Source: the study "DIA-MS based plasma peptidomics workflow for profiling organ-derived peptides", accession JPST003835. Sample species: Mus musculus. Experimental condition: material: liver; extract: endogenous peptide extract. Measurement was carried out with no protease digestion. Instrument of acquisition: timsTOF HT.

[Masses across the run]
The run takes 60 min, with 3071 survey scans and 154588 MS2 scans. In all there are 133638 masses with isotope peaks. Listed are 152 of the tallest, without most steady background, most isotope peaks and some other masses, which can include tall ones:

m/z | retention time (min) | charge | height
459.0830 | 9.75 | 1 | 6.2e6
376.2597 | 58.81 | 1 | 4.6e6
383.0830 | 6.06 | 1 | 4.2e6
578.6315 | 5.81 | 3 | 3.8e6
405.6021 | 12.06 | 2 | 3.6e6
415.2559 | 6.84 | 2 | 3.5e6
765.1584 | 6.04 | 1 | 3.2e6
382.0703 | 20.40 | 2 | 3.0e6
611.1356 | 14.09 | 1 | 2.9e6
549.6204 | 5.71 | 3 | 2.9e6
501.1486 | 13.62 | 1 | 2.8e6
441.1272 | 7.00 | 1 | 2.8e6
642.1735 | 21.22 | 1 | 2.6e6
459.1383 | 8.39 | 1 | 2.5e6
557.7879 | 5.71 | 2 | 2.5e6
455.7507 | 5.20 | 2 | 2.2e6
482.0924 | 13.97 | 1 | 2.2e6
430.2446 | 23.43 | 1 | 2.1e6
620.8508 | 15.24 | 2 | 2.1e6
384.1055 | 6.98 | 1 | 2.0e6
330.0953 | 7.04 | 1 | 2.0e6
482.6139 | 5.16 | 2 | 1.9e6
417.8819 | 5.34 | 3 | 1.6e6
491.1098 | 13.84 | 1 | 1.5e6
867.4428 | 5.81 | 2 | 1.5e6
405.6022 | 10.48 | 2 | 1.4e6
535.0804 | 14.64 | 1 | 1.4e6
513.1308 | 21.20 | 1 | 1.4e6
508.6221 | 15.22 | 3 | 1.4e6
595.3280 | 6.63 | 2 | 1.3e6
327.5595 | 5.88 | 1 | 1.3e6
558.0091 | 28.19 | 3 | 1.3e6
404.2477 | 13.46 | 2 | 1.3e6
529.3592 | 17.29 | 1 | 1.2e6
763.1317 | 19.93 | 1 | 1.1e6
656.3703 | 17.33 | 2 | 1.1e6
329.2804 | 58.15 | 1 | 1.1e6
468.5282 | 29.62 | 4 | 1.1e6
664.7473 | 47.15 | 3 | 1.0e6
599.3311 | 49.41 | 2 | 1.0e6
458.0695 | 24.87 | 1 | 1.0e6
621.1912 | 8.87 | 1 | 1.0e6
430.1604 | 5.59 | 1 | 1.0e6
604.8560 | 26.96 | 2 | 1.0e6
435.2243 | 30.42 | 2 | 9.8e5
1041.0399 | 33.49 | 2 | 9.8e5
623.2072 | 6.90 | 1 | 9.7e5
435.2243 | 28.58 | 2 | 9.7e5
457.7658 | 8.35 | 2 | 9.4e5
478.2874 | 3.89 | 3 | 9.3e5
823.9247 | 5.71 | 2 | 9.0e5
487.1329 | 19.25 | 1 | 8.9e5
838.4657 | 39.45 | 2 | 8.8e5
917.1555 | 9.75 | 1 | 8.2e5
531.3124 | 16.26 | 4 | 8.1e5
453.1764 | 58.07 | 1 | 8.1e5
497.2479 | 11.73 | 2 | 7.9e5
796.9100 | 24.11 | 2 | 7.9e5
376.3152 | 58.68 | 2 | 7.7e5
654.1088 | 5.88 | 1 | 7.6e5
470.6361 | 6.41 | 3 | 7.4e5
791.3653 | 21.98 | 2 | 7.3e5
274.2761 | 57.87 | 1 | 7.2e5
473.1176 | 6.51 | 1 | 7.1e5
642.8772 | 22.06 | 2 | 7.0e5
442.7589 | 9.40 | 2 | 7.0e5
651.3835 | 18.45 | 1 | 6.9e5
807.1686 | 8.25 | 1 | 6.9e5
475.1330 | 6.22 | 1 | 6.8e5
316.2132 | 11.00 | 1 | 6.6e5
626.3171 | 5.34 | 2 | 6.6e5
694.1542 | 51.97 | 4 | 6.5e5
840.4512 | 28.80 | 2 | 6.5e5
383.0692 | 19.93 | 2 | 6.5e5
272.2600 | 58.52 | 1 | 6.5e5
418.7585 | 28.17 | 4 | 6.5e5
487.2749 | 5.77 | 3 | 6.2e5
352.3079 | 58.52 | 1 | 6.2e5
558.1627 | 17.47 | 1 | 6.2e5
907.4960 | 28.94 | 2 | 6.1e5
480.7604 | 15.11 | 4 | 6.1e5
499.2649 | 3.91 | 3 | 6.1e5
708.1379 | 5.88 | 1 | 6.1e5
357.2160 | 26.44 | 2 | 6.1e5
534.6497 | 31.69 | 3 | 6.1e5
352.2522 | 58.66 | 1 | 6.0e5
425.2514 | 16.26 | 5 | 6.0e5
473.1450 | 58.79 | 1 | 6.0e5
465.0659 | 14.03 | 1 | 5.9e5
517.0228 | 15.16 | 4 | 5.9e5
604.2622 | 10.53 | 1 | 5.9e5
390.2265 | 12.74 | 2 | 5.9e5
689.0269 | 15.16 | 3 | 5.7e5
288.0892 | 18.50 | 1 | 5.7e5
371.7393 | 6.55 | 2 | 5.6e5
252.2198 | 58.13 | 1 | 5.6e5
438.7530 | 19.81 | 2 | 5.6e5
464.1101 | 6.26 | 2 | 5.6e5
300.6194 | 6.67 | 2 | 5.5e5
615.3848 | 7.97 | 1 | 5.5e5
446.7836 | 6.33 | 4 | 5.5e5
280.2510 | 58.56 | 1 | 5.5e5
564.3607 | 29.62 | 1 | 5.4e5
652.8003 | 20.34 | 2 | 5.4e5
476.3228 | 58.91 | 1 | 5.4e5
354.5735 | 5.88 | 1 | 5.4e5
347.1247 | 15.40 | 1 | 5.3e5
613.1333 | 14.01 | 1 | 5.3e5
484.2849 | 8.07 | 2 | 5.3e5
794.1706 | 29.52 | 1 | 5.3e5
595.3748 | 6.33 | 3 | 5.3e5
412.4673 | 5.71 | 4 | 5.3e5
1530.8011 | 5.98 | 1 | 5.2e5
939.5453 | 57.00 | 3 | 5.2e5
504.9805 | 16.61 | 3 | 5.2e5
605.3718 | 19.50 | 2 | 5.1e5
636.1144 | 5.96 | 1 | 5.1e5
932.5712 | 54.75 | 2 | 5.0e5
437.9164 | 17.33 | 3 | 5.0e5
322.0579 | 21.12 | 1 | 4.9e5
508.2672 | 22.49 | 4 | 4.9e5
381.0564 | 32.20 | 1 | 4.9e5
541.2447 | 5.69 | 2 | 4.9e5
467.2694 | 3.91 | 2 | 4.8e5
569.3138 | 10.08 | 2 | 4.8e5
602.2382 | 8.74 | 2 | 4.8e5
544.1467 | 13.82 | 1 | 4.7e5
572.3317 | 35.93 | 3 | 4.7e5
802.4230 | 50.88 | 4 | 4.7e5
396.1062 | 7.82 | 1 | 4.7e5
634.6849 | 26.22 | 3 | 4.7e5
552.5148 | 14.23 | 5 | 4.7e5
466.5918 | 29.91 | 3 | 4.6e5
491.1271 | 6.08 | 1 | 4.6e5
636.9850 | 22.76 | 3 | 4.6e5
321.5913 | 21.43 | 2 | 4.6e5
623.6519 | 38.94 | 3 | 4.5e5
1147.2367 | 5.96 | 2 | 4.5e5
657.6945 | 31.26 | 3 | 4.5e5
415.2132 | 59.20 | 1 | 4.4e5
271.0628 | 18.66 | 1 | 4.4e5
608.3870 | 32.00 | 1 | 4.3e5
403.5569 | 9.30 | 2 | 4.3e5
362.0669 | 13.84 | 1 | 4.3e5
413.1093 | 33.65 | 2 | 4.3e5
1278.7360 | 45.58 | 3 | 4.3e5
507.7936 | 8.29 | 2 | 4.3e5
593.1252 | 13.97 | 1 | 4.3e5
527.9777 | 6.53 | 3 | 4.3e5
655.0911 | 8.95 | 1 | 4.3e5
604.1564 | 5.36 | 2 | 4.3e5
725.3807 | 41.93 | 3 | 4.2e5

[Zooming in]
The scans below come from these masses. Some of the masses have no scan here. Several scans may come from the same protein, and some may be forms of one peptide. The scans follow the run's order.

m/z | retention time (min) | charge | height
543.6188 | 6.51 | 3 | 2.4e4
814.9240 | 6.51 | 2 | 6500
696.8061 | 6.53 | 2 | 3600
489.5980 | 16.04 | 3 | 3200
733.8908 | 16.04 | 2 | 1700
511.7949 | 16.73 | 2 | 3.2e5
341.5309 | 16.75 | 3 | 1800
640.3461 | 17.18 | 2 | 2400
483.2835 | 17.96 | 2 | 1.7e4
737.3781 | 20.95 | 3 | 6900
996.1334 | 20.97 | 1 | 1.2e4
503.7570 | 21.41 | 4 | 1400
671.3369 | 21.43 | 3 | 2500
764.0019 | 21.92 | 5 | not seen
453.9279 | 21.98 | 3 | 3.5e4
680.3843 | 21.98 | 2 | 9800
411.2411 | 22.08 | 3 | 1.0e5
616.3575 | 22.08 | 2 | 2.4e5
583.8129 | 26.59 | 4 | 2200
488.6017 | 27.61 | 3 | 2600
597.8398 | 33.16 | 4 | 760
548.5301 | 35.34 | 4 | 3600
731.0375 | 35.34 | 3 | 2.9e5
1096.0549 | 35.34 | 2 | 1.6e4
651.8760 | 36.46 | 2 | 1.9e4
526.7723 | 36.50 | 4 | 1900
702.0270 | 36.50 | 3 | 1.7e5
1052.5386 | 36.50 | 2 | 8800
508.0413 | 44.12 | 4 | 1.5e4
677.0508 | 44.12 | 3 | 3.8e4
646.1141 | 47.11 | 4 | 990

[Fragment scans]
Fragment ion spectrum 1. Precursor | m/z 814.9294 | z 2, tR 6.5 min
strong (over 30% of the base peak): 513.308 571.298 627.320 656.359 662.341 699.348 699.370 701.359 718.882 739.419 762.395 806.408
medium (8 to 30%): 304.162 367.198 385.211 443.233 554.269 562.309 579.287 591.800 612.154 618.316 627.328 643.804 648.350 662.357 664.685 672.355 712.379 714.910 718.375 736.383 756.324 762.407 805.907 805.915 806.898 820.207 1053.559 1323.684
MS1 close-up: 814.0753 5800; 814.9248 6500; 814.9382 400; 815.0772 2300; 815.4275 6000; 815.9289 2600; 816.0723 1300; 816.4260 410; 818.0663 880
Candidates:
1. RSQAQQPQKEAALSS (prob. 0.90)
Protein: Protein LSM12 (Lsm12, Q9D0R8)
Matched peaks: b(4) 443.23, b(5)-17 554.27, b(5) 571.30, b(11)-17(2+) 618.32, b(12)(2+) 662.34, b(6) 699.35, b(13)(2+) 718.88, b(14)(2+) 762.40, precursor-18(2+) 805.92, precursor-17(2+) 806.41, b(12) 1323.68

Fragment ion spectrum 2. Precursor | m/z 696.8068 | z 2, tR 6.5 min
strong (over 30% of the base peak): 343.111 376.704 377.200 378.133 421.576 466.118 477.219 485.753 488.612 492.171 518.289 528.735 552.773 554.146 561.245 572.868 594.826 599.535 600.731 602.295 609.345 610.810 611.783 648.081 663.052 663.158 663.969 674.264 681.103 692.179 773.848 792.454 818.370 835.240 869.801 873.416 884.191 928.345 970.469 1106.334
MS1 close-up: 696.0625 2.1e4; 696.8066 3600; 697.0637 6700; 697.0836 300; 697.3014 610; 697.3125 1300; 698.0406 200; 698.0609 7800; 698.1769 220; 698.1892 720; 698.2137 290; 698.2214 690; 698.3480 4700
Candidates:
1. GDYSPNGSAQPGDK (prob. 0.60)
Protein: 2-oxoadipate dehydrogenase complex component E1 (Dhtkd1, A2ATU0), if the peptide is right
Matched peaks: y(10)-17(2+) 477.22, y(9) 873.42, y(10) 970.47

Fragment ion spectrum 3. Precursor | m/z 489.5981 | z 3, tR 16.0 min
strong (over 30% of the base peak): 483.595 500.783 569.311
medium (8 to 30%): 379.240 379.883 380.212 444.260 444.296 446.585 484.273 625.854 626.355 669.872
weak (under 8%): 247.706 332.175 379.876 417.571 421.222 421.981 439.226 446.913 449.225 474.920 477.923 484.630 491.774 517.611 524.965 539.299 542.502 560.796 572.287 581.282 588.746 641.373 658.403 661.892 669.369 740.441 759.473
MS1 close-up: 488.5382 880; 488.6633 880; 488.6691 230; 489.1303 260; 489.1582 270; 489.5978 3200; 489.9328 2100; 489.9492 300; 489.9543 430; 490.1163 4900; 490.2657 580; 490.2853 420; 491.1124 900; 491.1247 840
Candidates:
1. ESIHNEVVDRLR (prob. 0.99)
Protein: Alpha-aminoadipic semialdehyde dehydrogenase (Aldh7a1, Q9DBF1)
Matched peaks: y(6)(2+) 379.24, y(9)(3+) 379.88, y(10)(3+) 417.57, y(11)(3+) 446.59, precursor-18(3+) 483.60, y(8)-18(2+) 491.77, y(8)(2+) 500.78, y(9)-17(2+) 560.80, y(9)(2+) 569.31, b(10)-18(2+) 581.28, y(10)(2+) 625.85, y(10)(2+) 13C 626.36, y(5)-17 641.37, y(5) 658.40, y(11)(2+) 669.37, y(6)-17 740.44

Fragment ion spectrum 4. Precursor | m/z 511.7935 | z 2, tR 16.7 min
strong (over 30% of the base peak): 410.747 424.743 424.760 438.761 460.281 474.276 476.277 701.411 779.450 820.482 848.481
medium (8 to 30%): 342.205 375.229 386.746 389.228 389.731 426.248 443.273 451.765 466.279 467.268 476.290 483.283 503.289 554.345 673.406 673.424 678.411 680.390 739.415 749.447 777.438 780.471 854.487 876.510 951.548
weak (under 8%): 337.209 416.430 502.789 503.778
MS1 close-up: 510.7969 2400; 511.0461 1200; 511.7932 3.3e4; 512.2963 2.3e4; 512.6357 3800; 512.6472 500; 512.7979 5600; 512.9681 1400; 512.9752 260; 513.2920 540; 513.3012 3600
Candidates:
1. APTRKFFVG (prob. 0.99)
Protein: Triosephosphate isomerase (Tpi1, P17751)
Matched peaks: b(6)-18(2+) 342.21, b(7)(2+) 424.74, b(4) 426.25, y(8)-18(2+) 467.27, b(8)(2+) 474.28, y(8)(2+) 476.28, precursor-18(2+) 502.79, precursor-17(2+) 503.29, b(5) 554.35, b(6) 701.41, a(7) 820.48, b(7) 848.48, y(7) 854.49, y(8) 951.55

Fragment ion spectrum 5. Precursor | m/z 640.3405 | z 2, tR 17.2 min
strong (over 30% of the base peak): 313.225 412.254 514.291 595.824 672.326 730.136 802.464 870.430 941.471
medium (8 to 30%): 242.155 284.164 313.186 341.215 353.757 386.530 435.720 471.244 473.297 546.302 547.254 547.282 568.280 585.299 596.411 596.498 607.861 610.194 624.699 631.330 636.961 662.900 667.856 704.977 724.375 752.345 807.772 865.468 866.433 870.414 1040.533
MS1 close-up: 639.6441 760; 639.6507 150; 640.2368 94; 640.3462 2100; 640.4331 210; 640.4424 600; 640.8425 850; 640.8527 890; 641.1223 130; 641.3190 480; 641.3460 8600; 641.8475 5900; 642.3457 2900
Candidates:
1. STLLIHHPQYA (prob. 0.90)
Protein: Alpha-aminoadipic semialdehyde dehydrogenase (Aldh7a1, Q9DBF1)
Matched peaks: b(3)-18 284.16, b(9)(2+) 514.29, y(9)(2+) 546.30, b(10)(2+) 595.82, y(6) 752.35, b(7) 802.46

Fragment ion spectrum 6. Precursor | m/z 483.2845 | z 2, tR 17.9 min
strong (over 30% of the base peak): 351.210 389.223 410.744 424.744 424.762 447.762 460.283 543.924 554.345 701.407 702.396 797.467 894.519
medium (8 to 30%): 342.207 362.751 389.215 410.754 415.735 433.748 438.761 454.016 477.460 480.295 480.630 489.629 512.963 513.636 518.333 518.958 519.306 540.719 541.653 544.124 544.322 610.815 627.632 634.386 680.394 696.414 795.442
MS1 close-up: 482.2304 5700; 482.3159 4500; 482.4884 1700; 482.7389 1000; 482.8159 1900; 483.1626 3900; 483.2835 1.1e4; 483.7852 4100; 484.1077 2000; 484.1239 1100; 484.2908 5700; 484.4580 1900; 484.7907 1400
Compared with scan 4, the neutral mass is about 57.02 Da lighter. The peaks in common include scan 4's b(5), b(6) and b(7)(2+). Shifted by that mass, divided by the ion's charge: that scan's y(7) to 797.47 (y(6) here), y(8) to 894.52 (y(7) here), y(8)(2+) to 447.76 (y(7)(2+) here).
Candidates:
1. APTRKFFV (prob. 0.99)
Protein: Triosephosphate isomerase (Tpi1, P17751)
Matched peaks: b(6)-18(2+) 342.21, b(6)(2+) 351.21, b(7)-18(2+) 415.74, b(7)(2+) 424.74, y(7)-18(2+) 438.76, y(7)(2+) 447.76, b(5) 554.35, y(5) 696.41, b(6) 701.41, y(6) 797.47, y(7) 894.52

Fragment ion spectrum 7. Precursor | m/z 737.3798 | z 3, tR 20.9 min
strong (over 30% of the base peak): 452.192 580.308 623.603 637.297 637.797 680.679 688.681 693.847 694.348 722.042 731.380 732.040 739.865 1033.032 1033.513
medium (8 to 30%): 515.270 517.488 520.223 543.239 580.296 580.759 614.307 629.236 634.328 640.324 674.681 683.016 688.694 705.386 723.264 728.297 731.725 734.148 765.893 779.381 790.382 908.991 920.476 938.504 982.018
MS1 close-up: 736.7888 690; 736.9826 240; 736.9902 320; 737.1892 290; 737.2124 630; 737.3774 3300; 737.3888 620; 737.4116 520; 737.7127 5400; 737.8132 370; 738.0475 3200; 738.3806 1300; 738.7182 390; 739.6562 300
Candidates:
1. IGTVHQQQHEDILSKTFTQ (prob. 0.60)
Protein: 2-oxoadipate dehydrogenase complex component E1 (Dhtkd1, A2ATU0), if the peptide is right
Matched peaks: b(9)(2+) 515.27, b(11)(2+) 637.30, b(11)(2+) 13C 637.80, y(17)(3+) 680.68, b(12)(2+) 693.85, y(6)-17 694.35, precursor-18(3+) 731.38, y(13)-17(2+) 779.38, b(17)(2+) 982.02

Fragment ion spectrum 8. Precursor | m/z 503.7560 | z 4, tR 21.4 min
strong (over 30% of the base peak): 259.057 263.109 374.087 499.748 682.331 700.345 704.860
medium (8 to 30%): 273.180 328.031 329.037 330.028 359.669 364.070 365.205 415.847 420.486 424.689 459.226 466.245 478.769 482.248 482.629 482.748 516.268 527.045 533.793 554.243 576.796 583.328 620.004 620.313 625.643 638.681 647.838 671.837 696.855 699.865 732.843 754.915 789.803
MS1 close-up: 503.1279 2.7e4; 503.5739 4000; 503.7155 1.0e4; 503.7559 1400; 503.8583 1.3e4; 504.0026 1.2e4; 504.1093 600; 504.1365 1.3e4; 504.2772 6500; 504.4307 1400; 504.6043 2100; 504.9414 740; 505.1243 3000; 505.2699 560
Candidates:
1. HESIHNEVVDRLRSAYS (prob. 0.90)
Protein: Alpha-aminoadipic semialdehyde dehydrogenase (Aldh7a1, Q9DBF1)
Matched peaks: b(6)(2+) 359.67, y(9)(2+) 533.79, y(10)(2+) 583.33, y(16)(3+) 625.64, y(11)(2+) 647.84, y(12)(2+) 704.86

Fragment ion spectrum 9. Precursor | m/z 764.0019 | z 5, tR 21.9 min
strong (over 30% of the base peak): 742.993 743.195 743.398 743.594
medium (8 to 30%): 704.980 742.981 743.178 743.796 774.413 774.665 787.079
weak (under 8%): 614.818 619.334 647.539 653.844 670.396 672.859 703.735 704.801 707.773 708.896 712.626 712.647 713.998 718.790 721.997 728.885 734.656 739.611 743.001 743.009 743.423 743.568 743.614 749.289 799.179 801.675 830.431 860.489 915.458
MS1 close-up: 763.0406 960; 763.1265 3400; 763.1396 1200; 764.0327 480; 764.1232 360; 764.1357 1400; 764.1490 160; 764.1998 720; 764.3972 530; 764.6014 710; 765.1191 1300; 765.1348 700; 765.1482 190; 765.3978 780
Candidates: no reliable match

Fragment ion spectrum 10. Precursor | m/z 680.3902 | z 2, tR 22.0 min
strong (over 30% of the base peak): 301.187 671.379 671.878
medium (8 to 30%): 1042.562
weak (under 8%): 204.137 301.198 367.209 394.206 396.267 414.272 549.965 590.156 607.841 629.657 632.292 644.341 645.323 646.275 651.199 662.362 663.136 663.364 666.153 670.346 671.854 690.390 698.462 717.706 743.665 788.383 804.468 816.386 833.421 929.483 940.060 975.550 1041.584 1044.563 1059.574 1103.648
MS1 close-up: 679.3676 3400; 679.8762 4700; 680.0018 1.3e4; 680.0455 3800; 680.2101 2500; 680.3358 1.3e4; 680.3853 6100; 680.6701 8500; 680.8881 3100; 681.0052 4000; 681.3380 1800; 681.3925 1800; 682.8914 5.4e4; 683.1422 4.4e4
Candidates:
1. QQKYDGIILPGK (prob. 0.99)
Protein: Large ribosomal subunit protein uL5 (Rpl11, Q9CXW4)
Matched peaks: y(2) 204.14, y(3) 301.19, b(3)-18 367.21, y(4) 414.27, y(11)-17(2+) 607.84, b(5)-17 646.28, precursor-18(2+) 671.38, precursor-17(2+) 671.88, b(7)-17 816.39, b(7) 833.42, b(8)-17 929.48, y(9) 975.55, b(9)-18 1041.58, b(9)-17 1042.56, b(9) 1059.57, y(10) 1103.65

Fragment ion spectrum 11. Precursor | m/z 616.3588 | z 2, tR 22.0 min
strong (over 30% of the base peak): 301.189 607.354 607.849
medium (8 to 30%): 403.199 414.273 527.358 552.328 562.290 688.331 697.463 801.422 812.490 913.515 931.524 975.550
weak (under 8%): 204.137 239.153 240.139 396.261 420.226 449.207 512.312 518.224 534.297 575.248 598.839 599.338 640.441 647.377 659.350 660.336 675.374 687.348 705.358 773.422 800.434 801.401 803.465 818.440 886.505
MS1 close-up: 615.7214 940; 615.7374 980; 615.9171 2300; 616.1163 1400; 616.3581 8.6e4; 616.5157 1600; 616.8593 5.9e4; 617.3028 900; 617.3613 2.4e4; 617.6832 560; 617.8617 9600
Against scan 10, this peptide measures about 128.06 Da lighter. Recurring here: that scan's y(2), y(3), y(4) and y(9). Shifted by that mass: that scan's b(7) to 705.36 (b(6) here), b(9) to 931.52 (b(8) here).
Candidates:
1. QKYDGIILPGK (prob. 0.99)
Protein: Large ribosomal subunit protein uL5 (Rpl11, Q9CXW4)
Matched peaks: y(2) 204.14, b(2)-18 239.15, b(2)-17 240.14, y(3) 301.19, y(4)-18 396.26, b(3)-17 403.20, y(4) 414.27, b(3) 420.23, internal YDGI 449.21, b(4)-17 518.22, y(5) 527.36, b(10)-18(2+) 534.30, y(10)(2+) 552.33, b(5)-17 575.25, precursor-18(2+) 607.35, precursor-17(2+) 607.85, y(6) 640.44, b(6)-18 687.35, b(6)-17 688.33, y(7) 697.46, b(6) 705.36, b(7)-18 800.43, b(7)-17 801.42, y(8) 812.49, b(7) 818.44, b(8)-18 913.52, b(8) 931.52, y(9) 975.55

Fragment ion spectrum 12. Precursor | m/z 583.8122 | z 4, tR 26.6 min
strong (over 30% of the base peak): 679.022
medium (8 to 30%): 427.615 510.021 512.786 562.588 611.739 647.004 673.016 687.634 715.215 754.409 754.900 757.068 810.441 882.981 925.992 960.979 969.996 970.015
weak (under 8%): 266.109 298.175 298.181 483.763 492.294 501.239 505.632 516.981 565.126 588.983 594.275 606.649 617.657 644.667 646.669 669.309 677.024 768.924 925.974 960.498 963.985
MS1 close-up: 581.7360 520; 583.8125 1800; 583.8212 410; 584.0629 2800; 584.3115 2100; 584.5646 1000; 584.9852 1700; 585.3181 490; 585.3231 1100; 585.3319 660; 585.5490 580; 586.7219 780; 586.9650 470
Candidates:
1. (ac)-AAIPSSGSLVATHDYYRRRLG (prob. 0.60)
Protein: Pancreatic progenitor cell differentiation and proliferation factor (Ppdpf, Q9CR37), if the peptide is right
Matched peaks: b(3) 298.18, y(7)-17(2+) 483.76, y(16)(3+) 617.66, y(17)(3+) 646.67, y(17)(3+) 13C 647.00, y(18)(3+) 679.02, y(13)(2+) 810.44, y(16)(2+) 925.99, y(17)-18(2+) 960.50, y(17)-17(2+) 960.98

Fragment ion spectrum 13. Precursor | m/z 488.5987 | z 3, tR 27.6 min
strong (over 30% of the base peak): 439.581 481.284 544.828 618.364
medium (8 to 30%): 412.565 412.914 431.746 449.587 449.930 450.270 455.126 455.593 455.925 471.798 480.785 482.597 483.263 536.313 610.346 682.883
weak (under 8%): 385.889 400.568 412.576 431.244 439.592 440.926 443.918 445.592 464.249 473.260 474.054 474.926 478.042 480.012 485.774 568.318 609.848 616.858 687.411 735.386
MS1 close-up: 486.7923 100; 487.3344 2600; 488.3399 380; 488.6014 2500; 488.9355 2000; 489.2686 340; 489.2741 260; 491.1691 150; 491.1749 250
Candidates:
1. (ac)-GEFKVHRVRFF (prob. 0.90)
Protein: U3 small nucleolar RNA-associated protein 4 homolog (Utp4, Q8R2N2)
Matched peaks: y(9)(3+) 412.58, y(6)(2+) 431.24, y(10)(3+) 455.59, y(10)(3+) 13C 455.93, y(7)(2+) 480.79, precursor-18(3+) 482.60, y(8)-17(2+) 536.31, y(8)(2+) 544.83, y(4) 568.32, y(9)-17(2+) 609.85, y(9)(2+) 618.36, y(10)(2+) 682.88

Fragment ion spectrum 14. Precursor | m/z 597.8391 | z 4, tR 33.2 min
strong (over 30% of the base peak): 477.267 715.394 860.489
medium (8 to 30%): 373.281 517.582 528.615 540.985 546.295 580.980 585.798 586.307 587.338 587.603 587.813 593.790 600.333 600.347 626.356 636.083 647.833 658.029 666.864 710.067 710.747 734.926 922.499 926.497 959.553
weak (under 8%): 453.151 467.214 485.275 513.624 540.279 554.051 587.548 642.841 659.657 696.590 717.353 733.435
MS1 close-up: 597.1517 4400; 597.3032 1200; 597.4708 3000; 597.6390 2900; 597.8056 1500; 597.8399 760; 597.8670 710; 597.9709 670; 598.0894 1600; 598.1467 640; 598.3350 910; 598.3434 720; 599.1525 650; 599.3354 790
Candidates:
1. FIGVKSVEVPEELQVHSHLLK (prob. 0.90)
Protein: 2-oxoadipate dehydrogenase complex component E1 (Dhtkd1, A2ATU0)
Matched peaks: y(3) 373.28, y(12)(3+) 477.27, y(17)(3+) 658.03, y(11)(2+) 666.86, y(19)(3+) 710.07, y(12)(2+) 715.39, b(8) 860.49, y(16)(2+) 922.50, b(9) 959.55

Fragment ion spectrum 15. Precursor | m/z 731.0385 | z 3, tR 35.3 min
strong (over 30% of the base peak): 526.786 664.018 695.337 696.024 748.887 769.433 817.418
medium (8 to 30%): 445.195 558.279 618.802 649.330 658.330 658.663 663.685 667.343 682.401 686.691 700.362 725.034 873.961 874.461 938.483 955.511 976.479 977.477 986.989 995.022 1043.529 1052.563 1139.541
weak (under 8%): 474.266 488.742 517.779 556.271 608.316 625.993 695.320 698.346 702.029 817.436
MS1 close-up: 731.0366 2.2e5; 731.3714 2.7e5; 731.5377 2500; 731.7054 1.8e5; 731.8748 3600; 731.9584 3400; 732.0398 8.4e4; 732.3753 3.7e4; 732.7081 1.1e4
Candidates:
1. SDLELHPPSYPWSHRGLLS (prob. 0.99)
Protein: Cytochrome c1, heme protein, mitochondrial (Cyc1, Q9D0M3)
Matched peaks: b(4) 445.20, b(9)(2+) 488.74, y(9)-18(2+) 517.78, y(9)(2+) 526.79, b(5) 558.28, y(10)(2+) 608.32, b(11)(2+) 618.80, y(16)(3+) 625.99, y(17)(3+) 663.69, y(17)(3+) 13C 664.02, a(6) 667.34, y(6) 682.40, b(6) 695.34, y(12)(2+) 700.36, y(18)(3+) 702.03, precursor-18(3+) 725.03, y(13)(2+) 748.89, y(7) 769.43, y(14)(2+) 817.42, y(15)(2+) 873.96, y(15)(2+) 13C 874.46, y(16)(2+) 938.48, y(8) 955.51, b(9) 976.48, b(9) 13C 977.48, b(17)(2+) 986.99, y(17)(2+) 995.02, b(18)(2+) 1043.53, y(9) 1052.56, b(10) 1139.54

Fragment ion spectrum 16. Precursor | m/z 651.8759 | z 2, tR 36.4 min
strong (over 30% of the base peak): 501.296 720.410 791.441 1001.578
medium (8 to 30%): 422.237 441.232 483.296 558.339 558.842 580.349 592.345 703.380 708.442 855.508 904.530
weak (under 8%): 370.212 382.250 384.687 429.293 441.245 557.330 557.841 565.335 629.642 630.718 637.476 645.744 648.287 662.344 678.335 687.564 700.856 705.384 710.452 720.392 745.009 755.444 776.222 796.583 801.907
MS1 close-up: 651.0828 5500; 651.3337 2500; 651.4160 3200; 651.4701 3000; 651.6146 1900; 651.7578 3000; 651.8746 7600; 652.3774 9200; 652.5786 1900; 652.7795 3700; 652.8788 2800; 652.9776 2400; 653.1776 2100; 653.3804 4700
Candidates:
1. TSLPLAQGIKFQ (prob. 0.99)
Protein: Alpha-aminoadipic semialdehyde dehydrogenase (Aldh7a1, Q9DBF1)
Matched peaks: internal LAQG 370.21, y(3) 422.24, y(9)(2+) 501.30, y(10)(2+) 557.84, b(6)-18 565.34, internal PLAQGI 580.35, y(5) 592.35, y(6)-17 703.38, y(6) 720.41, y(7) 791.44, y(8) 904.53, y(9) 1001.58

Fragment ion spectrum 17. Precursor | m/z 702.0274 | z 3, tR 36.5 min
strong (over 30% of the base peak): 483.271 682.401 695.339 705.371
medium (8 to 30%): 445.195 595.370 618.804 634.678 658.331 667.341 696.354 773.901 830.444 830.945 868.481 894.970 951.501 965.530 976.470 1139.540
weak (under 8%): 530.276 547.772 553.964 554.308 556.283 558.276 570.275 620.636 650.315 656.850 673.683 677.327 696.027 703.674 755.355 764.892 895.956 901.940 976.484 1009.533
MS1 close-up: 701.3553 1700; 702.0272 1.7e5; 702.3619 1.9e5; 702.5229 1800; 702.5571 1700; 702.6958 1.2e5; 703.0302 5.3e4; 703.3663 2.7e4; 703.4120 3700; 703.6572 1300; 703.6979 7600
Relative to scan 15, the neutral mass is about 87.03 Da lighter. Recurring here: scan 15's b(4), b(5), b(6), b(9), b(10) and b(11)(2+). Shifted by that mass, divided by the ion's charge: scan 15's y(6) to 595.37 (y(5) here), y(7) to 682.40 (y(6) here), y(8) to 868.48 (y(7) here), y(9) to 965.53 (y(8) here), y(9)(2+) to 483.27 (y(8)(2+) here).
Candidates:
1. SDLELHPPSYPWSHRGLL (prob. 0.99)
Protein: Cytochrome c1, heme protein, mitochondrial (Cyc1, Q9D0M3)
Matched peaks: b(4) 445.20, y(8)(2+) 483.27, y(9)-17(2+) 556.28, b(5) 558.28, b(10)(2+) 570.28, y(5) 595.37, b(11)(2+) 618.80, y(16)(3+) 634.68, y(11)(2+) 656.85, a(6) 667.34, b(6)-18 677.33, y(6) 682.40, b(6) 695.34, precursor-18(3+) 696.03, precursor-17(3+) 696.35, y(12)(2+) 705.37, b(13)(2+) 755.36, y(13)-18(2+) 764.89, y(13)(2+) 773.90, y(14)(2+) 830.44, y(14)(2+) 13C 830.95, y(7) 868.48, y(15)(2+) 894.97, b(15)(2+) 901.94, y(16)(2+) 951.50, y(8) 965.53, b(9) 976.47, b(10) 1139.54

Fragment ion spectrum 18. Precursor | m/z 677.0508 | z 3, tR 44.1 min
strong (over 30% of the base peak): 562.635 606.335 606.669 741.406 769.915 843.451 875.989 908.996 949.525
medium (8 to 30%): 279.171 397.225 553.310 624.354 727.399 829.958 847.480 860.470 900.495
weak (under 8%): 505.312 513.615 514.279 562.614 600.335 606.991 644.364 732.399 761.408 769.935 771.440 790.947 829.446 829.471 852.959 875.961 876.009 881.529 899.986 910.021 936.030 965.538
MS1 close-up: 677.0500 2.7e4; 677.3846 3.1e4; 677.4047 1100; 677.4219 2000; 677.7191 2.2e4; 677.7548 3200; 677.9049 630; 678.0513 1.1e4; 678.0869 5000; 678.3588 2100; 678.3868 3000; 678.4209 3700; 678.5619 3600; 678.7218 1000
Candidates:
1. VLPWLKDKLKDEDLGFL (prob. 0.90)
Protein: Complement factor B (Cfb, P04186)
Matched peaks: y(2) 279.17, internal LPW 397.23, y(15)(3+) 606.34, y(15)(3+) 13C 606.67, b(14)(2+) 847.48, y(14)(2+) 860.47, b(15)(2+) 875.99, y(15)-18(2+) 899.99, y(15)(2+) 909.00, b(16)(2+) 949.53, y(16)(2+) 965.54

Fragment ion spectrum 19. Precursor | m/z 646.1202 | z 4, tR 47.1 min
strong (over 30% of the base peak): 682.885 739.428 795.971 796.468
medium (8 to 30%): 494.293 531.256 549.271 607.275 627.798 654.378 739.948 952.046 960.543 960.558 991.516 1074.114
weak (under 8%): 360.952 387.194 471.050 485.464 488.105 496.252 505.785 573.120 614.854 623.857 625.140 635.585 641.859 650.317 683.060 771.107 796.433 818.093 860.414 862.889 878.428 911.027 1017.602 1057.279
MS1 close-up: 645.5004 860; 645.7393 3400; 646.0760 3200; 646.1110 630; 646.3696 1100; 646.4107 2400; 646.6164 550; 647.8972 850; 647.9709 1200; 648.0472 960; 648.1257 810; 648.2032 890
Candidates:
1. LSAYGGITDIIIGMPHRGRLNLLT (prob. 0.90)
Protein: 2-oxoadipate dehydrogenase complex component E1 (Dhtkd1, A2ATU0)
Matched peaks: b(6)-18 531.26, b(6) 549.27, precursor-17(4+) 641.86, y(11)(2+) 654.38, y(12)(2+) 682.89, y(13)(2+) 739.43, y(14)(2+) 795.97, y(14)(2+) 13C 796.47, b(9)-18 860.41, b(9) 878.43, y(17)-17(2+) 952.05, y(17)(2+) 960.54, b(10) 991.52, y(20)(2+) 1074.11

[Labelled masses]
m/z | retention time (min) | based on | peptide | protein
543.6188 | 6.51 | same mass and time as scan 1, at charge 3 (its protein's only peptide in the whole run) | RSQAQQPQKEAALSS | Lsm12 (rests on one peptide)
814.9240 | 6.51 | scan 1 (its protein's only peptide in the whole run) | RSQAQQPQKEAALSS | Lsm12 (rests on one peptide)
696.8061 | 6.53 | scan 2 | GDYSPNGSAQPGDK (uncertain) | Dhtkd1, if the peptide is right
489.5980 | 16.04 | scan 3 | ESIHNEVVDRLR | Aldh7a1
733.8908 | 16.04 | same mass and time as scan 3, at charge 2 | ESIHNEVVDRLR | Aldh7a1
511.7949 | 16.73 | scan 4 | APTRKFFVG | Tpi1
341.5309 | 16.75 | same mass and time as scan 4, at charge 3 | APTRKFFVG | Tpi1
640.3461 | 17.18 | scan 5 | STLLIHHPQYA | Aldh7a1
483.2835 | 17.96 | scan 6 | APTRKFFV | Tpi1
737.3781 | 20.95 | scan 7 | IGTVHQQQHEDILSKTFTQ (uncertain) | Dhtkd1, if the peptide is right
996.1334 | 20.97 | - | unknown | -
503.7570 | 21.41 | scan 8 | HESIHNEVVDRLRSAYS | Aldh7a1
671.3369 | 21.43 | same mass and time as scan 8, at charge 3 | HESIHNEVVDRLRSAYS | Aldh7a1
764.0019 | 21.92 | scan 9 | unknown | -
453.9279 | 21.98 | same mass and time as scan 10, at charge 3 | QQKYDGIILPGK | Rpl11
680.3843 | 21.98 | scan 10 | QQKYDGIILPGK | Rpl11
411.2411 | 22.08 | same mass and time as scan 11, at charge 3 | QKYDGIILPGK | Rpl11
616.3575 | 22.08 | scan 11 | QKYDGIILPGK | Rpl11
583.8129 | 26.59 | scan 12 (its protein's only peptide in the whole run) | (ac)-AAIPSSGSLVATHDYYRRRLG (uncertain) | Ppdpf, if the peptide is right (rests on one peptide)
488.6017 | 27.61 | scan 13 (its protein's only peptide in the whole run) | (ac)-GEFKVHRVRFF | Utp4 (rests on one peptide)
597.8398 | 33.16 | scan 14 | FIGVKSVEVPEELQVHSHLLK | Dhtkd1
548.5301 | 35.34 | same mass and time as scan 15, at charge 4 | SDLELHPPSYPWSHRGLLS | Cyc1
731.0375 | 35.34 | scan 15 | SDLELHPPSYPWSHRGLLS | Cyc1
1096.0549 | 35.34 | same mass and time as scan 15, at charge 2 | SDLELHPPSYPWSHRGLLS | Cyc1
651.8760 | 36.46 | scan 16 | TSLPLAQGIKFQ | Aldh7a1
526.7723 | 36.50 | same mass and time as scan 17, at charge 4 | SDLELHPPSYPWSHRGLL | Cyc1
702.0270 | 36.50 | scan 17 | SDLELHPPSYPWSHRGLL | Cyc1
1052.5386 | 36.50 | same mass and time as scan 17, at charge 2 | SDLELHPPSYPWSHRGLL | Cyc1
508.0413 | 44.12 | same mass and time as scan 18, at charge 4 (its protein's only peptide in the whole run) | VLPWLKDKLKDEDLGFL | Cfb (rests on one peptide)
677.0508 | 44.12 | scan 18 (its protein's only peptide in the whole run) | VLPWLKDKLKDEDLGFL | Cfb (rests on one peptide)
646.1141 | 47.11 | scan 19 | LSAYGGITDIIIGMPHRGRLNLLT | Dhtkd1

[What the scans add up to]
- Scans 3, 5, 8 and 16: 4 peptides of Alpha-aminoadipic semialdehyde dehydrogenase (Aldh7a1, Q9DBF1). These scans cover residues 30-40, 339-355 and 528-539 of its 539 residues.
- Scans 4 and 6: 2 peptides of Triosephosphate isomerase (Tpi1, P17751). These scans cover residues 2-10 of its 249 residues.
- Scans 10 and 11: 2 peptides of Large ribosomal subunit protein uL5 (Rpl11, Q9CXW4). These scans cover residues 167-178 of its 178 residues.
- Scans 14 and 19: 2 peptides of 2-oxoadipate dehydrogenase complex component E1 (Dhtkd1, A2ATU0). These scans cover residues 209-232 and 534-554 of its 921 residues. Scans 2 and 7 may belong here too.
- Scans 15 and 17: 2 peptides of Cytochrome c1, heme protein, mitochondrial (Cyc1, Q9D0M3). These scans cover residues 85-103 of its 325 residues.